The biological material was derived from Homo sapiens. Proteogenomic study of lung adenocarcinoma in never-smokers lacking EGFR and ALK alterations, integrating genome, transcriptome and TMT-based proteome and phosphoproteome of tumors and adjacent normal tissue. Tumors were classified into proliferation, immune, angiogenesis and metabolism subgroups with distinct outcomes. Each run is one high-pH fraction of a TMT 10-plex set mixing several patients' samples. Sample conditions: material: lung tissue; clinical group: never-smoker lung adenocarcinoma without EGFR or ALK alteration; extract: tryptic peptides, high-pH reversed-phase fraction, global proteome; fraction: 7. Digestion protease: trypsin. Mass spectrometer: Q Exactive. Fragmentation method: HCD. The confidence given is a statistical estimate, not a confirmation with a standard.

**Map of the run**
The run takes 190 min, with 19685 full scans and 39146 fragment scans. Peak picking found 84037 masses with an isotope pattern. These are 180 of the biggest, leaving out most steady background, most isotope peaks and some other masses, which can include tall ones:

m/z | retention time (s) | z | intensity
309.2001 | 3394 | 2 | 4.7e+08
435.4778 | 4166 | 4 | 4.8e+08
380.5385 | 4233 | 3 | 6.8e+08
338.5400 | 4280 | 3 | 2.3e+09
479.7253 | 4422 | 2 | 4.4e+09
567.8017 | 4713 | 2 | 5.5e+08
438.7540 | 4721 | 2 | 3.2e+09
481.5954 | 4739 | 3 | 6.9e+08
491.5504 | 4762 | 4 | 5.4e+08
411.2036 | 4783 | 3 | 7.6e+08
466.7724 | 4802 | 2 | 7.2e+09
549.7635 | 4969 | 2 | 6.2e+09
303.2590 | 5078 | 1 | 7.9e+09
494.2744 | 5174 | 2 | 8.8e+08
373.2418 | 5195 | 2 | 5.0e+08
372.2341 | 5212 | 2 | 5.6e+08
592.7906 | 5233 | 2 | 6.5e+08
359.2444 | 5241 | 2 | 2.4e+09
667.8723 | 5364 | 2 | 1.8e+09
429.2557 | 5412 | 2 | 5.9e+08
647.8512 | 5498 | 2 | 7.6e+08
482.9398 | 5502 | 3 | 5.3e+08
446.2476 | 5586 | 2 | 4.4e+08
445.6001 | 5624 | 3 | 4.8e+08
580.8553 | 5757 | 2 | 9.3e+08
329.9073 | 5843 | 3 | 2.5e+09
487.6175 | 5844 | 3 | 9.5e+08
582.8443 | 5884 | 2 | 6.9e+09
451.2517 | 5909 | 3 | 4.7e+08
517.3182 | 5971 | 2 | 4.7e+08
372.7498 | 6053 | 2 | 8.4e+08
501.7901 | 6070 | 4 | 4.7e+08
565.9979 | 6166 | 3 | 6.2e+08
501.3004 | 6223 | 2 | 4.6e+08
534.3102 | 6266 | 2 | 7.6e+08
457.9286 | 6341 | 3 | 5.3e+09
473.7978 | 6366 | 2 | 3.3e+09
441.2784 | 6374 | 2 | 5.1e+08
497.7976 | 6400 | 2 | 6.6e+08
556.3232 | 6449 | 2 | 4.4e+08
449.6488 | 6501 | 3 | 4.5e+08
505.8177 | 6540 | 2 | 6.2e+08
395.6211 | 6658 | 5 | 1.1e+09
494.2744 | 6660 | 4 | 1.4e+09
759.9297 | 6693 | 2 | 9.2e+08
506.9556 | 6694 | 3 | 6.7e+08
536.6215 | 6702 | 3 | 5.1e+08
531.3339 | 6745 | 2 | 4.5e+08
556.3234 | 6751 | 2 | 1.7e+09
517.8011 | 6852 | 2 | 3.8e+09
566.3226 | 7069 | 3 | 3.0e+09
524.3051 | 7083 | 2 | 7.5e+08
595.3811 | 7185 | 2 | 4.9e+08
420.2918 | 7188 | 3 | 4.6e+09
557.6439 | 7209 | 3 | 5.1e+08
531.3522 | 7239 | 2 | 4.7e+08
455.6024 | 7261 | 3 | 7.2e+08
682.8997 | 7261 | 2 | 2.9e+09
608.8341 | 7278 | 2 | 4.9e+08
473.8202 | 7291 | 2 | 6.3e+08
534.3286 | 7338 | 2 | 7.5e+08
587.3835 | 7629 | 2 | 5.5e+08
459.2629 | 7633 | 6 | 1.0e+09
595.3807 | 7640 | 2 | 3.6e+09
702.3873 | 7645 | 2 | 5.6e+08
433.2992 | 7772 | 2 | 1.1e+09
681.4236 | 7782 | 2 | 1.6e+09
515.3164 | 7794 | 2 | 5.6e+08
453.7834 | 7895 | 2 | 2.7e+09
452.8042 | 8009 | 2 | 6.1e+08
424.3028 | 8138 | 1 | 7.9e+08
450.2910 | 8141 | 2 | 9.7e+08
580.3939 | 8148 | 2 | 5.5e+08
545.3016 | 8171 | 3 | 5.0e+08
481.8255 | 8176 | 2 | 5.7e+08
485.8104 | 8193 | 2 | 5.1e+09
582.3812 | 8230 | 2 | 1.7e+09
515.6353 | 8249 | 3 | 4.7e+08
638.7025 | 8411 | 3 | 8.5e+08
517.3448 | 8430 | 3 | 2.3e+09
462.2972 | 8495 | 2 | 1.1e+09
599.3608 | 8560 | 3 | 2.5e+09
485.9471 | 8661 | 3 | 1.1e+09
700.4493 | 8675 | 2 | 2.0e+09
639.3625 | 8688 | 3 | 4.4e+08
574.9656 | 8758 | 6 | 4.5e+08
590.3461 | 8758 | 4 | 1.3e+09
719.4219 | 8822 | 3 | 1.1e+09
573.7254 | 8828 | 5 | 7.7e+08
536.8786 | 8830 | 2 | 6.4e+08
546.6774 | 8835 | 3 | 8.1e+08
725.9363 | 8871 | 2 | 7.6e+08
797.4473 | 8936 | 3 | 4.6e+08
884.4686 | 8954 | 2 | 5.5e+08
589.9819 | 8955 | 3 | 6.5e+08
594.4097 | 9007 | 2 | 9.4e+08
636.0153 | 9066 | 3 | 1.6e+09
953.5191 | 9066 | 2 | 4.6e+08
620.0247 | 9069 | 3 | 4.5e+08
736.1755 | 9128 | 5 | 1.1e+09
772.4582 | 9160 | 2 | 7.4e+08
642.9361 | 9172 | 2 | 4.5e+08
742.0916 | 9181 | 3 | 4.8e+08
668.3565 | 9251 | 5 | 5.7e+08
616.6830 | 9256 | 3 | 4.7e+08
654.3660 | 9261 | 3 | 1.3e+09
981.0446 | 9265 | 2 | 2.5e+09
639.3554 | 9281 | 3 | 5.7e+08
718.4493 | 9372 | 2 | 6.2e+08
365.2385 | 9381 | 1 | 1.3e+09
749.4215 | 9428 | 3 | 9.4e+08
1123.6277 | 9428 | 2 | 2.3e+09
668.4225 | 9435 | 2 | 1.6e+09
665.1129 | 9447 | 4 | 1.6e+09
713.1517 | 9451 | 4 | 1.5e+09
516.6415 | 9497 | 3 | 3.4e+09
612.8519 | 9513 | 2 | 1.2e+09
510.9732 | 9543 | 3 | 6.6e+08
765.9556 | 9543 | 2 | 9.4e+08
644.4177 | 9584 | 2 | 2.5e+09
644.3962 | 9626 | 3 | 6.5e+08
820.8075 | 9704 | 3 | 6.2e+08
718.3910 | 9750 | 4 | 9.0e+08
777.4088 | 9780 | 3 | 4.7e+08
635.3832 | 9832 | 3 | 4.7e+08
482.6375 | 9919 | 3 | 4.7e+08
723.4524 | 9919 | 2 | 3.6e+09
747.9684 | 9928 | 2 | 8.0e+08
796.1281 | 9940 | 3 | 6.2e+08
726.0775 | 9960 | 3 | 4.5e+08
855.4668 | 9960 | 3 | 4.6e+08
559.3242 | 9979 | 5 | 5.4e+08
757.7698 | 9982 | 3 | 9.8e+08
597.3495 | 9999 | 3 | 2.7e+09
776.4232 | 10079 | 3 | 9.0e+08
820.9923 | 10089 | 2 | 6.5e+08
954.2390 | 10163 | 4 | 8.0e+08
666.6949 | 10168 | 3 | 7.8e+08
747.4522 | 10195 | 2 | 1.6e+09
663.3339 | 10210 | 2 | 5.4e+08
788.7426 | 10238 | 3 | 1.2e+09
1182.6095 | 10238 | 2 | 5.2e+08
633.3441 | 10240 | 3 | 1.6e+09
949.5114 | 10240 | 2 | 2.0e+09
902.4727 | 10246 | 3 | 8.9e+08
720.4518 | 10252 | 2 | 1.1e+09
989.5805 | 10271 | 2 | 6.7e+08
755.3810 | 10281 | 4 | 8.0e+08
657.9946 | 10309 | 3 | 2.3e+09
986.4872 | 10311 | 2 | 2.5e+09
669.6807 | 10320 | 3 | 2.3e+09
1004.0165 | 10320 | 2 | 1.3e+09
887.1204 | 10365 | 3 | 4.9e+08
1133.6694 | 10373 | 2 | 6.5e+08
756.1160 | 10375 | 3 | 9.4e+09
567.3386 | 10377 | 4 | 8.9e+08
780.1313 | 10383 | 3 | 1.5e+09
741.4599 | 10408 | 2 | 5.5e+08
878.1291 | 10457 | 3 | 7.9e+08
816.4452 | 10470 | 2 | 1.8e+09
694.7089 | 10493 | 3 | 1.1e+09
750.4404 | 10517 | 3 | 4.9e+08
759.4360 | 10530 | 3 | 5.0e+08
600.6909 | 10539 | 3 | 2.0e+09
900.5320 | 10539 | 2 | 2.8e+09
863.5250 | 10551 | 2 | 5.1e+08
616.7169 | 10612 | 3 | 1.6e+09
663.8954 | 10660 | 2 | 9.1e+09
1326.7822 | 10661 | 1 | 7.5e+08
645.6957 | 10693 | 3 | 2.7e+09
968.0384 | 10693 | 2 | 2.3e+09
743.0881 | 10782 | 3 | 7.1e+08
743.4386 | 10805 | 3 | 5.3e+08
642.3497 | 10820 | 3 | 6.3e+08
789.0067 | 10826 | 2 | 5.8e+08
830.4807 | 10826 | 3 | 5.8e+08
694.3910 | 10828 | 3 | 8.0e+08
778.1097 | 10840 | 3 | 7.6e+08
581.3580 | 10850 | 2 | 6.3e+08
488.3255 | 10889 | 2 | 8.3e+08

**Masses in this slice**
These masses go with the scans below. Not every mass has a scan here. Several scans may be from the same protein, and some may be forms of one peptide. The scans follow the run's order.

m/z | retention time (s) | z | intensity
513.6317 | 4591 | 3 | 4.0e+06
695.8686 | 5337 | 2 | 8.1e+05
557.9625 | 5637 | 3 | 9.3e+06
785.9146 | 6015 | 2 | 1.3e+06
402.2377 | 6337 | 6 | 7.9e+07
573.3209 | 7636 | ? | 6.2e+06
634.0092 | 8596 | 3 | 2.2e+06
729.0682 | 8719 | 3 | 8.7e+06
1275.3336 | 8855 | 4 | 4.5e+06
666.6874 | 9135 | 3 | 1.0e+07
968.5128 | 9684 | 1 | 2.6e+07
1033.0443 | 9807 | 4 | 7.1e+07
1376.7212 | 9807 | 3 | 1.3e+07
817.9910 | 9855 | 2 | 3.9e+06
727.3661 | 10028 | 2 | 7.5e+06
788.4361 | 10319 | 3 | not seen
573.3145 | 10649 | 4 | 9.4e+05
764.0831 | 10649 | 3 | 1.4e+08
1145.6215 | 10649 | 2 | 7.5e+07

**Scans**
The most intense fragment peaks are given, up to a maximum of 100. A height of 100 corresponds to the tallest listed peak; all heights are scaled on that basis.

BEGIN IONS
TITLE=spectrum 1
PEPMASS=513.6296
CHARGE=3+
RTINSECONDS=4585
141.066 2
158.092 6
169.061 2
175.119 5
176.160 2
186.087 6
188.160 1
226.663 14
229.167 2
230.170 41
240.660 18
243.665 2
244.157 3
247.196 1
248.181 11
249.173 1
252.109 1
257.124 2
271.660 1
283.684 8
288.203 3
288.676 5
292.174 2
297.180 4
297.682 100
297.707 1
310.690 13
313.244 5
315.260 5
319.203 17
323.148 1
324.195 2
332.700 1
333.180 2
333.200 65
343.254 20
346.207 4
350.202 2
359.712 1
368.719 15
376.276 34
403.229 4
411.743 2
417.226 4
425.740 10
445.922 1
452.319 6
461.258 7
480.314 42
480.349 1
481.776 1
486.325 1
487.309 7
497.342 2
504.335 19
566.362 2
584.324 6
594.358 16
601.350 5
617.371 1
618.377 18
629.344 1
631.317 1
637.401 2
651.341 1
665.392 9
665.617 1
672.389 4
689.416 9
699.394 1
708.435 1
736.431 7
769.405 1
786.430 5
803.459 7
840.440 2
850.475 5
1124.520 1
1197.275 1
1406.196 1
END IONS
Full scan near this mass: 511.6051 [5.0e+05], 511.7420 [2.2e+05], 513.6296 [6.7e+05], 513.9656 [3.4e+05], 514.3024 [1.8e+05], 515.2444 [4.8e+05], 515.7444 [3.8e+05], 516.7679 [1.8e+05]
Putative peptide: [TMT6plex]-LHNAANANQK[TMT6plex] [0.99]
Peaks accounted for: 297.68: b3^2+, 333.20: b4^2+, 480.31: b2, 230.17: whole tag, 376.28: y1, 343.25: b1, 504.34: y2, 240.66: b2^2+, 618.38: y3, 594.36: b3, 368.72: b5^2+, 425.74: b6^2+, 665.39: b4, 689.42: y4, 803.46: y5, 736.43: b5, 487.31: y2-NH3, 461.26: b7^2+, 452.32: a2, 158.09: internal NA-CO, 186.09: internal NA, 315.26: a1, 601.35: y3-NH3, 850.48: b6, 786.43: y5-NH3, 288.68: b3-H2O^2+, 417.23: b6-NH3^2+, 672.39: y4-NH3, 244.16: y2-NH3^2+, 324.20: b4-H2O^2+, 257.12: internal NAA, 637.40: a4, 566.36: a3, 359.71: b5-H2O^2+, 252.11: internal HN, 323.15: internal HNA, 708.44: a5, 486.33: y2-H2O

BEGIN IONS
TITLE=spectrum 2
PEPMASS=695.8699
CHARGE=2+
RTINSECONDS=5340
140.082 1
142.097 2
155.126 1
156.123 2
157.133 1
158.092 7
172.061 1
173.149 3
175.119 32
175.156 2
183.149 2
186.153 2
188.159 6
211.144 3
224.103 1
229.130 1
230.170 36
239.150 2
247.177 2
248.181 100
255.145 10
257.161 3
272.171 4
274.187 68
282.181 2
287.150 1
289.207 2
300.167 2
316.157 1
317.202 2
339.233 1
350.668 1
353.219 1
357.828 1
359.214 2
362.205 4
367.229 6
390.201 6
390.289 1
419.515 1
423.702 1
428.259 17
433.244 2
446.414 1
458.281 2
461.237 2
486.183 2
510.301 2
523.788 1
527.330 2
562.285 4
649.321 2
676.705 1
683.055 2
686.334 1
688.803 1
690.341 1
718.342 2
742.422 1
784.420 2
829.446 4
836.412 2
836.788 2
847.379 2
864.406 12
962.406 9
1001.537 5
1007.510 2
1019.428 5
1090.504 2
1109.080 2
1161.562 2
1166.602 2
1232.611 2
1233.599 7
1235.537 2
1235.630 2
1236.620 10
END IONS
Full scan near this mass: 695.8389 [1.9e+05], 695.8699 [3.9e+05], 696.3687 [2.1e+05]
Putative peptide: [TMT6plex]-C[Carbamidomethyl]ATSSQPLAAR [0.99]
Peaks accounted for: 230.17: whole tag, 175.12: y1, 864.41: b6, 158.09: y1-NH3, 390.20: b1, 1001.54: y10, 562.29: b3, 362.21: a1, 829.45: y8, 433.24: a2, 527.33: y5, 649.32: b4, 461.24: b2, 836.41: a6, 510.30: y5-NH3, 718.34: b5-H2O, 282.18: internal PLA, 847.38: b6-NH3, 300.17: y3-NH3, 742.42: y7, 229.13: y2-NH3, 353.22: internal PLAA

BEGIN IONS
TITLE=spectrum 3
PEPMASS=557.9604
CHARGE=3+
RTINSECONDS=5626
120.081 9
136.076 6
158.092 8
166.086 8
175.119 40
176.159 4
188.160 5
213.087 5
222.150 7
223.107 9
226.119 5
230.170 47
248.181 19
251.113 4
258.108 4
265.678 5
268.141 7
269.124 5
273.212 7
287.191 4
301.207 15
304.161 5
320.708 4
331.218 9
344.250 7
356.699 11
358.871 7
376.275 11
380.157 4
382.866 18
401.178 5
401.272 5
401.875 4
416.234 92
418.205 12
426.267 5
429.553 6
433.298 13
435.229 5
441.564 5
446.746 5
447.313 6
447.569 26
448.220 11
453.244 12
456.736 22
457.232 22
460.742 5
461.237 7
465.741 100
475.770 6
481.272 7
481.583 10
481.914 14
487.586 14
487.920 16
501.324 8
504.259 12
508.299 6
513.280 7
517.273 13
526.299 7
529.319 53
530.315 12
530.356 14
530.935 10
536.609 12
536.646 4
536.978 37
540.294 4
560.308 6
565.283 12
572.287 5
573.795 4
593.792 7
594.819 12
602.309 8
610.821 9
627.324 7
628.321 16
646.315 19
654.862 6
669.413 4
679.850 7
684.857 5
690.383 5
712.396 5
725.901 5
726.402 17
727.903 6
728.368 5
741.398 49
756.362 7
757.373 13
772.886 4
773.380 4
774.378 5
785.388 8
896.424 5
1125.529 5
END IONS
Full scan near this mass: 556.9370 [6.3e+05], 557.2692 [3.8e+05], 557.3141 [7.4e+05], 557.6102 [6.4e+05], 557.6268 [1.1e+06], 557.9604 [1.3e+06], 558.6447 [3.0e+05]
Putative peptide: [TMT6plex]-ADLPDQREVNER isolated at M+1 [0.99]
Peaks accounted for: 465.74: y7^2+, 416.23: b2, 529.32: b3, 741.40: b5, 230.17: whole tag, 175.12: y1, 456.74: y7-H2O^2+, 457.23: y7-NH3^2+, 646.32: y5, 628.32: y10^2+, 301.21: b1, 517.27: y4, 418.21: y3, 158.09: y1-NH3, 501.32: a3, 785.39: y6-NH3, 273.21: a1, 513.28: b7^2+, 401.18: y3-NH3, 213.09: internal PD, 1125.53: y9-NH3, 304.16: y2

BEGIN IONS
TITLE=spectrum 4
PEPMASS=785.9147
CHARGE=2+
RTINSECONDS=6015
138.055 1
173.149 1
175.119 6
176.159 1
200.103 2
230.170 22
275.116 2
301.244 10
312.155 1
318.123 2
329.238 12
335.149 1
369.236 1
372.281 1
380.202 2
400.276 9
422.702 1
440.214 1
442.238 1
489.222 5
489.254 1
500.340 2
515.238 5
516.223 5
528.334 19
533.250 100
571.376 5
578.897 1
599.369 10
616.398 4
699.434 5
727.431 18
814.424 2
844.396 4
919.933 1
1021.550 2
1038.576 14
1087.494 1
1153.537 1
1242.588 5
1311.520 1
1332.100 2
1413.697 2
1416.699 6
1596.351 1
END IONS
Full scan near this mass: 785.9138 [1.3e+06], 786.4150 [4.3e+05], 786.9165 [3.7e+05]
Putative peptide: [TMT6plex]-VAQAQPVDPTC[Carbamidomethyl]R [0.99]
Peaks accounted for: 533.25: y4, 230.17: whole tag, 528.33: b3, 727.43: b5, 1038.58: b8, 329.24: b1, 599.37: b4, 301.24: a1, 400.28: b2, 175.12: y1, 516.22: y4-NH3, 515.24: y4-H2O, 571.38: a4, 1242.59: y11, 699.43: a5, 844.40: y7, 1021.55: b8-NH3, 318.12: y2-NH3, 200.10: internal AQ, 500.34: a3, 335.15: y2, 1153.54: y10-H2O, 372.28: a2, 312.16: internal PVD, 440.21: internal QPVD, 422.70: y7^2+

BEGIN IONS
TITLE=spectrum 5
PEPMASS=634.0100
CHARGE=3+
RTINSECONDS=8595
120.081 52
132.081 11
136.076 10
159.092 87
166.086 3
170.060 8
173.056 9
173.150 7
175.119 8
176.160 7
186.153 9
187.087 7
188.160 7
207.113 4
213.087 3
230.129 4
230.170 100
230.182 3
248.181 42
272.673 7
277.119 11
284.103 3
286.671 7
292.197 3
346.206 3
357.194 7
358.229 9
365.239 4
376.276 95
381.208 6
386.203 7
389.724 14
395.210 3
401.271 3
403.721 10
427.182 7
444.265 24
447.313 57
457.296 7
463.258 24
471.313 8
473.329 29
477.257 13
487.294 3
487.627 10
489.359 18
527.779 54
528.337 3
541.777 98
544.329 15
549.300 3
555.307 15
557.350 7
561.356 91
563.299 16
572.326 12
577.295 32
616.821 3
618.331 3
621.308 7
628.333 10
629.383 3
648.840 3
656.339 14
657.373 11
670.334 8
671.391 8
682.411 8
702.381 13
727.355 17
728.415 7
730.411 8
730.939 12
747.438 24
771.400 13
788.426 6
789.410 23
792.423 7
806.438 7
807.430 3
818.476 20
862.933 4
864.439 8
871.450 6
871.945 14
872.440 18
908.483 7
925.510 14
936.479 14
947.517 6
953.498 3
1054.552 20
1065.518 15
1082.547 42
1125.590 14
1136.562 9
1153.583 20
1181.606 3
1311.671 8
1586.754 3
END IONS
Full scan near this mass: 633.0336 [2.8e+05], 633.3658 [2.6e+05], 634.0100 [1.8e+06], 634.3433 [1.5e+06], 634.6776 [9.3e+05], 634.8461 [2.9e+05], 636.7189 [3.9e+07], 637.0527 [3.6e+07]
Putative peptide: [TMT6plex]-GREFSFEAWNAK[TMT6plex] [0.99]
Peaks accounted for: 230.17: whole tag, 541.78: b7^2+, 376.28: y1, 561.36: y3, 159.09: imm W, 447.31: y2, 120.08: imm F, 1082.55: b7, 577.30: b8^2+, 747.44: y4, 789.41: b5-NH3, 818.48: y5, 1054.55: a7, 1153.58: b8, 727.36: b10^2+, 1065.52: b7-NH3, 555.31: b3-NH3, 544.33: y3-NH3, 656.34: y9-NH3^2+, 925.51: a6, 936.48: b6-NH3, 1125.59: a8, 702.38: b4-NH3, 477.26: b6^2+, 572.33: b3, 277.12: internal EF, 628.33: p-NH3^3+, 403.72: b5^2+, 1136.56: b8-NH3, 1311.67: y9-NH3, 730.41: y4-NH3, 670.33: b9^2+, 272.67: y3-NH3^2+, 806.44: b5, 286.67: b3^2+, 788.43: b5-H2O, 947.52: y6, 1181.61: y8, 395.21: b5-NH3^2+, 953.50: b6

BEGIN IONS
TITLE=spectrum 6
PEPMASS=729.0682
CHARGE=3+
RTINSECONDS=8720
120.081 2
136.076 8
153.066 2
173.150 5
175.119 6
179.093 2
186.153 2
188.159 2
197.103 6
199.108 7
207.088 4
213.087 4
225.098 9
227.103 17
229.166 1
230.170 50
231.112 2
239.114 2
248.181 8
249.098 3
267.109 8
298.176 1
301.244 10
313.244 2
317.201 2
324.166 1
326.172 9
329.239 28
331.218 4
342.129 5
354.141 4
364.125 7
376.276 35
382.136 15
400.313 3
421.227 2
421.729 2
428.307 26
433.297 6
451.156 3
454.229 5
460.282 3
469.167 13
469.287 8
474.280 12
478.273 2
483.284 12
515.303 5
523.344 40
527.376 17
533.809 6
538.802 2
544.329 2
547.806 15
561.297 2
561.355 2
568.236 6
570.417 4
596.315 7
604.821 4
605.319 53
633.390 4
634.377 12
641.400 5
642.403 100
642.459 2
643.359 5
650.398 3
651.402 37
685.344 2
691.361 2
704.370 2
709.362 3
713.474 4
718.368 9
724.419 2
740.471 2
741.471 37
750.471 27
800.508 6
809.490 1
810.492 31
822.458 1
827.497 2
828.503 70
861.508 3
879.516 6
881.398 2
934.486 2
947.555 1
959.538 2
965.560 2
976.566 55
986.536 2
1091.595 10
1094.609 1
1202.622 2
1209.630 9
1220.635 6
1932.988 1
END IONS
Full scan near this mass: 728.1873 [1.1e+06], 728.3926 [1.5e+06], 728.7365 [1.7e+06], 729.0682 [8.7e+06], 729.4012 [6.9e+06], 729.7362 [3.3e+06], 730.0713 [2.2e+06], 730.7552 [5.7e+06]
Putative peptide: [TMT6plex]-VVVDVSHEDPEVQFK[TMT6plex] [0.99]
Peaks accounted for: 642.40: b4, 828.50: b6, 976.57: y6, 605.32: b9^2+, 230.17: whole tag, 523.34: y2, 741.47: b5, 651.40: y3, 376.28: y1, 810.49: b6-H2O, 329.24: b1, 750.47: y4, 428.31: b2, 227.10: internal PE, 527.38: b3, 547.81: b8^2+, 382.14: internal HED, 469.17: internal SHED, 634.38: y3-NH3, 474.28: b7-H2O^2+, 483.28: b7^2+, 1091.60: y7, 301.24: a1, 1209.63: b9, 225.10: internal SH, 718.37: b11^2+, 326.17: internal PEV, 267.11: internal HE, 596.32: b9-H2O^2+, 364.13: internal HED-H2O, 199.11: internal PE-CO, 879.52: y5, 800.51: a6, 1220.64: y8, 197.10: internal SH-CO, 342.13: internal EDP, 454.23: internal PEVQ, 354.14: internal SHE, 713.47: a5, 633.39: y3-H2O, 207.09: internal SH-H2O, 213.09: internal DP, 400.31: a2, 709.36: b11-H2O^2+, 249.10: internal HE-H2O, 861.51: y5-H2O, 1202.62: y8-H2O, 239.11: internal HE-CO, 538.80: b8-H2O^2+, 959.54: y6-NH3, 120.08: imm F, 965.56: b7, 947.56: b7-H2O, 1094.61: b8, 324.17: internal VSH

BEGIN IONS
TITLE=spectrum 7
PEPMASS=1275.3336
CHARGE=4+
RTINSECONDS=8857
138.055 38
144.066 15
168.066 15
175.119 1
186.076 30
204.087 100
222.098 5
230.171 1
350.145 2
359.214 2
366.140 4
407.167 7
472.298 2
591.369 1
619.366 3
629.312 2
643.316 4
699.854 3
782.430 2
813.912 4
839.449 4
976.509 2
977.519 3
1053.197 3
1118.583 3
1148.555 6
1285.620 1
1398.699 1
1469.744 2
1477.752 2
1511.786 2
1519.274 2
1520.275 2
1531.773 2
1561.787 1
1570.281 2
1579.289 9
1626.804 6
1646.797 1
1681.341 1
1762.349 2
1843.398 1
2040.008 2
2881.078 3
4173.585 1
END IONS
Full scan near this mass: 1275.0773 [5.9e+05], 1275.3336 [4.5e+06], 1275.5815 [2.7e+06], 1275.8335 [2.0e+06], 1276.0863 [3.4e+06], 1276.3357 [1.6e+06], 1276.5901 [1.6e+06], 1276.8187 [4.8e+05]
Putative peptide: [TMT6plex]-ELFYGHGDHLIDQGLDVGNLTQQR carrying about 2143 Da of N-glycan of unsettled composition, taking the precursor as the M+1 isotope peak [0.90]
Peaks accounted for: 204.09: oxonium HexNAc, 138.06: oxonium HexNAc fragment, 186.08: oxonium HexNAc-H2O, 168.07: oxonium HexNAc-2H2O, 144.07: oxonium HexNAc fragment, 1579.29: Y1^2+, 1148.56: b8, 1626.80: b12, 839.45: b5, 366.14: oxonium HexHexNAc, 813.91: b12^2+, 643.32: b9^2+, 619.37: b3, 1053.20: Y1^3+, 699.85: b10^2+, 977.52: b6 isotope, 1477.75: Y0^2+, 976.51: b6, 2040.01: b16, 472.30: b2, 1511.79: b11, 782.43: b4, 359.21: b1, 1398.70: b10, 230.17: whole tag, 1285.62: b9, 175.12: y1, 591.37: a3

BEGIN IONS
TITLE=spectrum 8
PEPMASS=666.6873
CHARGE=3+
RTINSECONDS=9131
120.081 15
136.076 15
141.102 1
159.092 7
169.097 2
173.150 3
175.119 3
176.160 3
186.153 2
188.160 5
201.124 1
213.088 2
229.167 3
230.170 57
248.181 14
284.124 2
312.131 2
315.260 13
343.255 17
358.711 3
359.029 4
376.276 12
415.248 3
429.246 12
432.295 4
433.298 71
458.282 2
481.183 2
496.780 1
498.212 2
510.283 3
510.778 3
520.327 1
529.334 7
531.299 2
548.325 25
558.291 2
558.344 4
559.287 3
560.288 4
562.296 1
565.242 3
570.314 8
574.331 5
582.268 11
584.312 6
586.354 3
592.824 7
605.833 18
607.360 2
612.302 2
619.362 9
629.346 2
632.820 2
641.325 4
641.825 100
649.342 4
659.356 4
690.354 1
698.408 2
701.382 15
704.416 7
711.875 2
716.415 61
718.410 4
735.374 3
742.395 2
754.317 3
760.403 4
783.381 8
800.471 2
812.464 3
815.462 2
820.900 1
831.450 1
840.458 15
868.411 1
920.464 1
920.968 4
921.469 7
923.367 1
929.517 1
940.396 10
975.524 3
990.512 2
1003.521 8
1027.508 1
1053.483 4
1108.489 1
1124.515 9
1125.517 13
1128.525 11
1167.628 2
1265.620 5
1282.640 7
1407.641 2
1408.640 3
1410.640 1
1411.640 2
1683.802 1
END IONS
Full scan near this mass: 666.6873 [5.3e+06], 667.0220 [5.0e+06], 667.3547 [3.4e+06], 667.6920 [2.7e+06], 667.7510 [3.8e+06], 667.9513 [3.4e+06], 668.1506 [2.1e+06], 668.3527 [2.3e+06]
Putative peptide: [TMT6plex]-LWGDRYFDPAN[Deamidated]GK[TMT6plex] [0.99]
Peaks accounted for: 641.83: b8^2+, 433.30: y2, 716.42: y5, 230.17: whole tag, 548.33: y3, 343.26: b1, 701.38: b4, 840.46: b5-NH3, 136.08: imm Y, 120.08: imm F, 315.26: a1, 376.28: y1, 429.25: b5^2+, 582.27: internal DRYF, 619.36: y4, 1003.52: b6-NH3, 783.38: b11^2+, 529.33: b2, 1282.64: b8, 159.09: imm W, 584.31: b7^2+, 1265.62: b8-NH3, 649.34: y9^2+, 586.35: b3, 358.71: y5^2+, 510.78: b6^2+, 284.12: internal DPA, 169.10: internal PA, 213.09: internal DP, 531.30: y3-NH3, 632.82: b8-H2O^2+, 141.10: internal PA-CO, 831.45: y6, 690.35: b9^2+

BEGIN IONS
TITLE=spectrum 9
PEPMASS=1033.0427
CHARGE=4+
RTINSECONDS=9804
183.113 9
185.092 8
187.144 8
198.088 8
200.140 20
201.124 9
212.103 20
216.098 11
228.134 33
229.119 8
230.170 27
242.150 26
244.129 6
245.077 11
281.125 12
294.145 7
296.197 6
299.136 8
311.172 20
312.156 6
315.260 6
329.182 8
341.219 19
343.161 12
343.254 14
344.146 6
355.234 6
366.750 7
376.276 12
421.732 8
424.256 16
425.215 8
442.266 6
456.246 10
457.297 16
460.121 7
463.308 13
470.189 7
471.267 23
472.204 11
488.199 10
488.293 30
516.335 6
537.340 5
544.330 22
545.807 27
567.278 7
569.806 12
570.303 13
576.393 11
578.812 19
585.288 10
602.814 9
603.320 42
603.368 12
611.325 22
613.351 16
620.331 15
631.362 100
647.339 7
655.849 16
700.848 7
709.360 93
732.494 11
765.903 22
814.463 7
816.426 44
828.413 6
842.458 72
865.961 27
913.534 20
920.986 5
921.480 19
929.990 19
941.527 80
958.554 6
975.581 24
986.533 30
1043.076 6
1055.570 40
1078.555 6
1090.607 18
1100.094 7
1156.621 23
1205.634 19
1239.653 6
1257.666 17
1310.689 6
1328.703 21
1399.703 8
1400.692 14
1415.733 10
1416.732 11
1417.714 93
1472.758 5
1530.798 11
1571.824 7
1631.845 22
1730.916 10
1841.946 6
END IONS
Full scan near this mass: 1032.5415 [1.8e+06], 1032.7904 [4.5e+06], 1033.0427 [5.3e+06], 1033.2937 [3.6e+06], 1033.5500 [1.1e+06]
Putative peptide: [TMT6plex]-INSSPNVNTTASGVEDLNIIQVTIPDDDNERLSK[TMT6plex] isolated at M+2 [0.98]
Peaks accounted for: 631.36: b4, 1417.71: y10, 709.36: y10^2+, 941.53: b7, 842.46: b6, 816.43: y12^2+, 603.32: y8^2+, 1055.57: b8, 228.13: internal LN, 488.29: y6^2+, 986.53: y15^2+, 545.81: y7^2+, 865.96: y13^2+, 230.17: whole tag, 242.15: internal IQ, 975.58: y6, 1156.62: b9, 1631.85: y12, 544.33: b3, 765.90: y11^2+, 1328.70: b11, 200.14: internal LN-CO, 913.53: a7, 311.17: internal PNV, 212.10: internal PN, 341.22: internal LNI, 929.99: y14^2+, 921.48: y14-NH3^2+, 1205.63: y8, 1090.61: y7, 1257.67: b10, 613.35: b4-H2O, 457.30: b2, 620.33: y14^3+, 1400.69: y10-NH3, 343.25: b1, 463.31: y2, 343.16: internal DLN, 603.37: a4, 376.28: y1, 281.13: internal SPN-H2O, 216.10: internal NT, 732.49: y4, 472.20: internal EDLN, 576.39: y3, 245.08: internal ED, 1530.80: y11, 1416.73: b12 isotope, 1730.92: y13, 1415.73: b12, 456.25: internal DLNI, 183.11: internal VT-H2O, 201.12: internal VT, 185.09: internal SP, 299.14: internal SPN, 329.18: internal QVT, 425.22: internal PNVN, 1399.70: y10-H2O, 229.12: internal VE, 198.09: internal NT-H2O, 1100.09: y17^2+, 1571.82: b14, 366.75: y4^2+, 814.46: a6, 700.85: y10-NH3^2+, 315.26: a1, 516.34: a3, 244.13: internal SGV, 958.55: y6-NH3, 355.23: internal IIQ, 1239.65: b10-H2O, 442.27: internal IQVT, 1043.08: y16^2+, 344.15: internal VED, 1310.69: b11-H2O, 1841.95: y14-NH3, 920.99: y14-H2O^2+, 1472.76: b13

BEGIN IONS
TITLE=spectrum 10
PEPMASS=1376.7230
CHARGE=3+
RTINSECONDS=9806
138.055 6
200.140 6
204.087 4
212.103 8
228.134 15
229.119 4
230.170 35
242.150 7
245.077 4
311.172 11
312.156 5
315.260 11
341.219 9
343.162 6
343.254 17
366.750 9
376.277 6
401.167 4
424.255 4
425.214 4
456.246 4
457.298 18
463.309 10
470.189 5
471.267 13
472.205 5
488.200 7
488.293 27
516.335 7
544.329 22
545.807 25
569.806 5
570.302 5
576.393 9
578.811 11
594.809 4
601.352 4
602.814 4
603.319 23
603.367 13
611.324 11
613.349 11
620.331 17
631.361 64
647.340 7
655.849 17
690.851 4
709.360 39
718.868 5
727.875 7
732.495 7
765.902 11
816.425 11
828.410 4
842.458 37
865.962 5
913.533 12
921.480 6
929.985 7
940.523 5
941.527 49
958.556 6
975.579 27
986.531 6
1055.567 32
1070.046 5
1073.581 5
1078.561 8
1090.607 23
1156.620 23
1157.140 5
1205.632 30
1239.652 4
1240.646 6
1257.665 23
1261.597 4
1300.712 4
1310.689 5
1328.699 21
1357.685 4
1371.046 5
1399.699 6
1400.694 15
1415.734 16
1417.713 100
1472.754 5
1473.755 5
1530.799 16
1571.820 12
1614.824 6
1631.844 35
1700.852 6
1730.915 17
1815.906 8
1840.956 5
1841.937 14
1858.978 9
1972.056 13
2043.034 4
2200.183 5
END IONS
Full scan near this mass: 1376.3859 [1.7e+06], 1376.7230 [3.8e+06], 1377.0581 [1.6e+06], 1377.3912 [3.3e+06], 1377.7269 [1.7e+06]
Putative peptide: [TMT6plex]-INSSPNVNTTASGVEDLNIIQVTIPDDDNERLSK[TMT6plex] isolated at M+1 [0.98]
Peaks accounted for: 1417.71: y10, 631.36: b4, 941.53: b7, 709.36: y10^2+, 842.46: b6, 230.17: whole tag, 1631.84: y12, 1055.57: b8, 1205.63: y8, 975.58: y6, 488.29: y6^2+, 545.81: y7^2+, 1090.61: y7, 603.32: y8^2+, 1257.67: b10, 1156.62: b9, 544.33: b3, 1328.70: b11, 457.30: b2, 1730.92: y13, 343.25: b1, 1530.80: y11, 1415.73: b12, 228.13: internal LN, 1400.69: y10-NH3, 1841.94: y14-NH3, 1972.06: y15, 603.37: a4, 913.53: a7, 1571.82: b14, 765.90: y11^2+, 311.17: internal PNV, 315.26: a1, 613.35: b4-H2O, 816.43: y12^2+, 463.31: y2, 1858.98: y14, 576.39: y3, 366.75: y4^2+, 341.22: internal LNI, 212.10: internal PN, 1815.91: b16, 732.50: y4, 929.99: y14^2+, 242.15: internal IQ, 516.34: a3, 200.14: internal LN-CO, 986.53: y15^2+, 958.56: y6-NH3, 1240.65: b10-NH3, 921.48: y14-NH3^2+, 376.28: y1, 343.16: internal DLN, 1399.70: y10-H2O, 1700.85: b15, 1614.82: y12-NH3, 1473.76: b13 isotope, 1310.69: b11-H2O, 1472.75: b13, 865.96: y13^2+, 1840.96: y14-H2O, 1073.58: y7-NH3, 472.21: internal EDLN, 245.08: internal ED, 401.17: internal GVED, 229.12: internal VE, 2043.03: b18, 594.81: y8-NH3^2+, 456.25: internal DLNI, 425.21: internal PNVN, 1300.71: a11, 1239.65: b10-H2O

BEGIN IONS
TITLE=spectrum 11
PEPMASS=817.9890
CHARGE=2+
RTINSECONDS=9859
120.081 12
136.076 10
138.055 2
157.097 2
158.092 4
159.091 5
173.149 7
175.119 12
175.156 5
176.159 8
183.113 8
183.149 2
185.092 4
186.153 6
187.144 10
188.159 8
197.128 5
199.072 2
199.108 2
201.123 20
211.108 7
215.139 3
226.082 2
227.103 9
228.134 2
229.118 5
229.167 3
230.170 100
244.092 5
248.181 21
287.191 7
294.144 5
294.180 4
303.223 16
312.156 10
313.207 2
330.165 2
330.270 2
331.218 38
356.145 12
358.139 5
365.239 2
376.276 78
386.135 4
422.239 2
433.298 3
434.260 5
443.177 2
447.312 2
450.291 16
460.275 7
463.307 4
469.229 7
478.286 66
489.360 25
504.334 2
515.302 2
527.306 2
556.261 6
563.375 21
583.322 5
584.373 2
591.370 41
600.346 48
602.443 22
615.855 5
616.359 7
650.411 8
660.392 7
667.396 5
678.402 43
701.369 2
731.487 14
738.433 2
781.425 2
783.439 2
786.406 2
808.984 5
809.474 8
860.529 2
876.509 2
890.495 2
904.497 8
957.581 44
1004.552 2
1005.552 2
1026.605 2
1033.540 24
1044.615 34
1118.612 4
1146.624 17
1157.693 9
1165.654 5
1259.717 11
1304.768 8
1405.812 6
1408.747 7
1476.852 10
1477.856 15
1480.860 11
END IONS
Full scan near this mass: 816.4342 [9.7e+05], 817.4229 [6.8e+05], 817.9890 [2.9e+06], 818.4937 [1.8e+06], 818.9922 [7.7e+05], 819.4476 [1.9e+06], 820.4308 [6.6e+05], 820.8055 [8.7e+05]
Putative peptide: [TMT6plex]-TFISPEELIK[TMT6plex] [0.99]
Peaks accounted for: 230.17: whole tag, 376.28: y1, 478.29: b2, 957.58: y6, 678.40: b4, 591.37: b3, 331.22: b1, 1044.62: y7, 489.36: y2, 1033.54: b7, 602.44: y3, 563.38: a3, 201.12: internal IS, 1146.62: b8, 450.29: a2, 303.22: a1, 731.49: y4, 120.08: imm F, 356.15: internal PEE, 1259.72: b9, 1157.69: y8, 227.10: internal PE, 904.50: b6, 183.11: internal IS-H2O, 650.41: a4, 809.47: p-NH3^2+, 1304.77: y9, 469.23: internal PEEL, 460.28: b2-H2O, 660.39: b4-H2O, 808.98: p-H2O^2+, 185.09: internal SP, 1005.55: a7, 199.11: internal PE-CO, 443.18: internal SPEE, 157.10: internal SP-CO, 1026.61: y7-H2O, 860.53: y5

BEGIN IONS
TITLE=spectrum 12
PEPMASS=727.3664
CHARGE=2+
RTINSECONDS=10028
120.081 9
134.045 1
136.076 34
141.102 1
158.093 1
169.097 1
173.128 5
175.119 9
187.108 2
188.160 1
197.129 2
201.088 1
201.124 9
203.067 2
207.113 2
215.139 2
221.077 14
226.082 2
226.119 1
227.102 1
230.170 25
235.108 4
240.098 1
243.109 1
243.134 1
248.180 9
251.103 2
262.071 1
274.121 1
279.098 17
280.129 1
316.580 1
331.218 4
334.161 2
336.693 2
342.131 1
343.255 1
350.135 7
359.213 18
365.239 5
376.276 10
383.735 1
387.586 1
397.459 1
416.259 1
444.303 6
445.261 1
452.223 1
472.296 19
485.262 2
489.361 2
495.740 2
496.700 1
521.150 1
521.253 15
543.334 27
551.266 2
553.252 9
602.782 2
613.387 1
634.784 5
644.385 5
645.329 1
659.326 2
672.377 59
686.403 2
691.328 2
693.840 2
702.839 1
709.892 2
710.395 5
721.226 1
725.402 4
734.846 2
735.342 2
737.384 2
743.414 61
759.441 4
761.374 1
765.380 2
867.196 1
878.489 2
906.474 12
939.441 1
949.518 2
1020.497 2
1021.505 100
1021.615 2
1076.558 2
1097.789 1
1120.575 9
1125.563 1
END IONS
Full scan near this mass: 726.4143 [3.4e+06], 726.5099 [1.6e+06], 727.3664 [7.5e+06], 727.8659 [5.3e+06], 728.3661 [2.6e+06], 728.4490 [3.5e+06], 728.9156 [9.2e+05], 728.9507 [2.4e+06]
Putative peptide: [TMT6plex]-EIAEAYDVLSD [0.99]
Peaks accounted for: 1021.51: b7, 743.41: b5, 672.38: b4, 136.08: imm Y, 543.33: b3, 230.17: whole tag, 472.30: b2, 359.21: b1, 279.10: internal YD, 221.08: y2, 906.47: b6, 1120.58: b8, 201.12: internal LS, 350.14: internal AYD, 444.30: a2, 173.13: internal LS-CO, 644.39: a4, 331.22: a1, 725.40: b5-H2O, 235.11: internal AY, 334.16: y3, 207.11: internal AY-CO, 251.10: internal YD-CO, 203.07: y2-H2O, 201.09: internal AE, 134.05: y1

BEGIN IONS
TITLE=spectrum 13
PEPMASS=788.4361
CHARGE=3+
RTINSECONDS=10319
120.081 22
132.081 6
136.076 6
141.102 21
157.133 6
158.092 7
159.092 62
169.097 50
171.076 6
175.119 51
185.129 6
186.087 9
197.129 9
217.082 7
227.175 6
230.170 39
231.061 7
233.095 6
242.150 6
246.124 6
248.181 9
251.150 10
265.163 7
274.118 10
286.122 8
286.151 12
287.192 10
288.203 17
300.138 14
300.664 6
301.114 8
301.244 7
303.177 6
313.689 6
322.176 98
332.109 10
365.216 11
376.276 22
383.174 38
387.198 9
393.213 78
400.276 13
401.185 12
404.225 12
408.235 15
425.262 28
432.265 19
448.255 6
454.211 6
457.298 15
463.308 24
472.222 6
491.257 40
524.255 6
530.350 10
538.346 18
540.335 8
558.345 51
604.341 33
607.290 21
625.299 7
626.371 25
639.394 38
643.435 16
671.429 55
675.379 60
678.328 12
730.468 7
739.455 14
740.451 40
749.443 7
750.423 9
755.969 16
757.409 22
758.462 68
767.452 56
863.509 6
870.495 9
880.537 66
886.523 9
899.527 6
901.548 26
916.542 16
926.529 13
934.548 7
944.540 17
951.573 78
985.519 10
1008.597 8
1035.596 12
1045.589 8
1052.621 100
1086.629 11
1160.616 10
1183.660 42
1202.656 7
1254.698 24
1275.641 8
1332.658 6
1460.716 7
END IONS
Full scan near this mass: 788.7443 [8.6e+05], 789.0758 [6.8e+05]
Putative peptide: not identified

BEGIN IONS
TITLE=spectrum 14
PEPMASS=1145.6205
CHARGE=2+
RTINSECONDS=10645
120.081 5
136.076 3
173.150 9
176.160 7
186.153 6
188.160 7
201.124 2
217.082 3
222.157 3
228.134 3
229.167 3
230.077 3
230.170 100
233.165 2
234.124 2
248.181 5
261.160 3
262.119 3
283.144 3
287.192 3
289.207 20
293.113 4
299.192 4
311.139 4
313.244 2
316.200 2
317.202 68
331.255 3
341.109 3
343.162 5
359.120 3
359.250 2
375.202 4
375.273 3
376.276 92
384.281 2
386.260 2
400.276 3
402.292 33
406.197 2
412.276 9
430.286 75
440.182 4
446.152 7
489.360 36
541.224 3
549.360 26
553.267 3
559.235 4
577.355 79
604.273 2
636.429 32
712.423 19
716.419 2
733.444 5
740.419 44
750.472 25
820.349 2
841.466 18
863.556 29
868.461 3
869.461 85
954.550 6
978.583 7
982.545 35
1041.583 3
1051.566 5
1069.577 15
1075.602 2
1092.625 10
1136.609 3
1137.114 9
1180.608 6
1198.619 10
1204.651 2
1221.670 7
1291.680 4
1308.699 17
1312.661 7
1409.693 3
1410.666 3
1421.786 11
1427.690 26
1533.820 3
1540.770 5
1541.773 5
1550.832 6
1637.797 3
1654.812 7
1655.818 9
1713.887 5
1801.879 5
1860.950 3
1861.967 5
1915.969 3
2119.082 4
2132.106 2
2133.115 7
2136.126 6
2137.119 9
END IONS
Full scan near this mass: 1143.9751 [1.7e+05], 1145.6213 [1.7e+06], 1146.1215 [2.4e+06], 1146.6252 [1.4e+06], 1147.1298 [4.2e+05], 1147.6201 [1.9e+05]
Putative peptide: [TMT6plex]-SLFYELSENDLNFIK[TMT6plex] [0.99]
Peaks accounted for: 230.17: whole tag, 376.28: y1, 869.46: b5, 577.36: b3, 430.29: b2, 317.20: b1, 740.42: b4, 489.36: y2, 982.55: b6, 402.29: a2, 636.43: y3, 863.56: y5, 549.36: a3, 1427.69: b10, 750.47: y4, 289.21: a1, 712.42: a4, 841.47: a5, 1308.70: y9, 1069.58: b7, 1421.79: y10, 1092.63: y7, 1198.62: b8, 412.28: b2-H2O, 1137.11: p-NH3^2+, 1655.82: b12 isotope, 446.15: internal SEND, 978.58: y6, 1312.66: b9, 1654.81: b12, 1221.67: y8, 954.55: a6, 1180.61: b8-H2O, 1550.83: y11, 1541.77: b11 isotope, 1540.77: b11, 733.44: y4-NH3, 1801.88: b13, 120.08: imm F, 1713.89: y12, 343.16: internal NDL, 1051.57: b7-H2O, 1861.97: y13 isotope, 1291.68: y9-NH3, 293.11: internal YE, 440.18: internal FYE, 311.14: internal FY, 375.20: internal LNF, 283.14: internal FY-CO, 1860.95: y13, 217.08: internal SE, 230.08: internal ND, 1041.58: a7, 136.08: imm Y, 1410.67: b10-NH3, 228.13: internal LN, 1637.80: b12-NH3, 1136.61: p-H2O^2+, 261.16: internal LF, 553.27: internal LFYE, 341.11: internal END-H2O, 359.12: internal END, 262.12: internal NF, 201.12: internal LS, 359.25: y1-NH3, 233.17: internal LF-CO, 406.20: internal YEL, 1075.60: y7-NH3, 234.12: internal NF-CO, 1204.65: y8-NH3

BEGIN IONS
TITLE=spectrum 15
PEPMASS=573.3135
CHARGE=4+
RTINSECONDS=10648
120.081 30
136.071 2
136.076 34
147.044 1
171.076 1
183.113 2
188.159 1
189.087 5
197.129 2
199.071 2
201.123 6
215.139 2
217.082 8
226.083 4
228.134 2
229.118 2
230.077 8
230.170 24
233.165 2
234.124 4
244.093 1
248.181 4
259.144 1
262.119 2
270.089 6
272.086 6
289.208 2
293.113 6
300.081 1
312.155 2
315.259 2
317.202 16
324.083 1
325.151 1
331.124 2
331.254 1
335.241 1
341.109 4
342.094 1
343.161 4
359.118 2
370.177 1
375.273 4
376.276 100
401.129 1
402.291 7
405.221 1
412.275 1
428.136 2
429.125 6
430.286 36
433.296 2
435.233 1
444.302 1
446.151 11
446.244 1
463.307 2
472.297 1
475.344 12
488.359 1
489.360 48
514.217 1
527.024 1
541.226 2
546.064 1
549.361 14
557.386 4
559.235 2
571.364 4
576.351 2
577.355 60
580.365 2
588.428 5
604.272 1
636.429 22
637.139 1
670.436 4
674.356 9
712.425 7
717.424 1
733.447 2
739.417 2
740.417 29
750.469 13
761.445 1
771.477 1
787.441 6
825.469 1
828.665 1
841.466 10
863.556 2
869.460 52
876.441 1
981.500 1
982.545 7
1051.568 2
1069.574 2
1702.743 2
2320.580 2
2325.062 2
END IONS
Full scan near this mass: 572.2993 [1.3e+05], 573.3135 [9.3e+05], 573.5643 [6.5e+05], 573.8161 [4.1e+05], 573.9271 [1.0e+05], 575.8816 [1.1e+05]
Same neutral mass as scan 14, in a different charge state and at about the same time. The peaks in common include scan 14's b5, b6, b7, y1, y2, y3, y4 and y5.
Putative peptide: [TMT6plex]-SLFYELSENDLNFIK[TMT6plex] [0.99]
Peaks accounted for: 376.28: y1, 577.36: b3, 869.46: b5, 489.36: y2, 430.29: b2, 136.08: imm Y, 120.08: imm F, 740.42: b4, 230.17: whole tag, 636.43: y3, 317.20: b1, 549.36: a3, 750.47: y4, 446.15: internal SEND, 841.47: a5, 230.08: internal ND, 217.08: internal SE, 402.29: a2, 712.43: a4, 982.55: b6, 293.11: internal YE, 201.12: internal LS, 189.09: internal SE-CO, 341.11: internal END-H2O, 234.12: internal NF-CO, 343.16: internal NDL, 226.08: internal EN-H2O, 359.12: internal END, 229.12: internal DL, 733.45: y4-NH3, 262.12: internal NF, 199.07: internal SE-H2O, 289.21: a1, 228.13: internal LN, 863.56: y5, 331.12: internal SEN, 183.11: internal LS-H2O, 1051.57: b7-H2O, 1069.57: b7, 412.28: b2-H2O, 244.09: internal EN

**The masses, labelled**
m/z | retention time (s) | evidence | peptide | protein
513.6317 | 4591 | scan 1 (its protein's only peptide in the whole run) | [TMT6plex]-LHNAANANQK[TMT6plex] | CNOT3 (rests on one peptide)
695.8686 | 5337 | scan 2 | [TMT6plex]-C[Carbamidomethyl]ATSSQPLAAR | RAPGEF1
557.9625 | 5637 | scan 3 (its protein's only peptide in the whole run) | [TMT6plex]-ADLPDQREVNER isolated at M+1 | RAB27B (rests on one peptide)
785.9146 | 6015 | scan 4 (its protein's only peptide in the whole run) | [TMT6plex]-VAQAQPVDPTC[Carbamidomethyl]R | AFMID (rests on one peptide)
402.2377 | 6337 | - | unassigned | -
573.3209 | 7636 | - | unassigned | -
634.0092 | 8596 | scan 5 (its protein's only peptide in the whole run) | [TMT6plex]-GREFSFEAWNAK[TMT6plex] | GTF2I (rests on one peptide)
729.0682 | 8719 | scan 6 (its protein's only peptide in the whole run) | [TMT6plex]-VVVDVSHEDPEVQFK[TMT6plex] | IGHG3 (rests on one peptide)
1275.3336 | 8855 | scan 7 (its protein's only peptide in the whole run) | [TMT6plex]-ELFYGHGDHLIDQGLDVGNLTQQR plus an N-glycan near 2143 Da; its composition is open, taking the precursor as the M+1 isotope peak | GALNT5 (rests on one peptide)
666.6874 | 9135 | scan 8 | [TMT6plex]-LWGDRYFDPAN[Deamidated]GK[TMT6plex] | EEF2
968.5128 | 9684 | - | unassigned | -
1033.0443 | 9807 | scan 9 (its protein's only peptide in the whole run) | [TMT6plex]-INSSPNVNTTASGVEDLNIIQVTIPDDDNERLSK[TMT6plex] isolated at M+2 | GTF2I (rests on one peptide)
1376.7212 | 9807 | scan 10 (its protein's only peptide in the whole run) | [TMT6plex]-INSSPNVNTTASGVEDLNIIQVTIPDDDNERLSK[TMT6plex] isolated at M+1 | GTF2I (rests on one peptide)
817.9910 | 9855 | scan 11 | [TMT6plex]-TFISPEELIK[TMT6plex] | RAPGEF1
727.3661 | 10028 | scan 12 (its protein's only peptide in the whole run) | [TMT6plex]-EIAEAYDVLSD | DNAJB1 (or a close relative) (rests on one peptide)
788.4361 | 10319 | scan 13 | unassigned | -
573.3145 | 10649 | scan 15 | [TMT6plex]-SLFYELSENDLNFIK[TMT6plex] | EEF2
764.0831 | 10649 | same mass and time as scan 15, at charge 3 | [TMT6plex]-SLFYELSENDLNFIK[TMT6plex] | EEF2
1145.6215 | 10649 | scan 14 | [TMT6plex]-SLFYELSENDLNFIK[TMT6plex] | EEF2

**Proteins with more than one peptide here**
- Scans 2 and 11: 2 peptides of Rap guanine nucleotide exchange factor 1 (RAPGEF1, Q13905). These scans cover residues 725-734 and 817-827 of its 1077 residues.
- Scans 5, 9 and 10: 2 peptides of General transcription factor II-I (GTF2I, P78347). These scans cover residues 718-729 and 828-861 of its 998 residues.
- Scans 8, 14 and 15: 2 peptides of Elongation factor 2 (EEF2, P13639). These scans cover residues 76-90 and 260-272 of its 858 residues.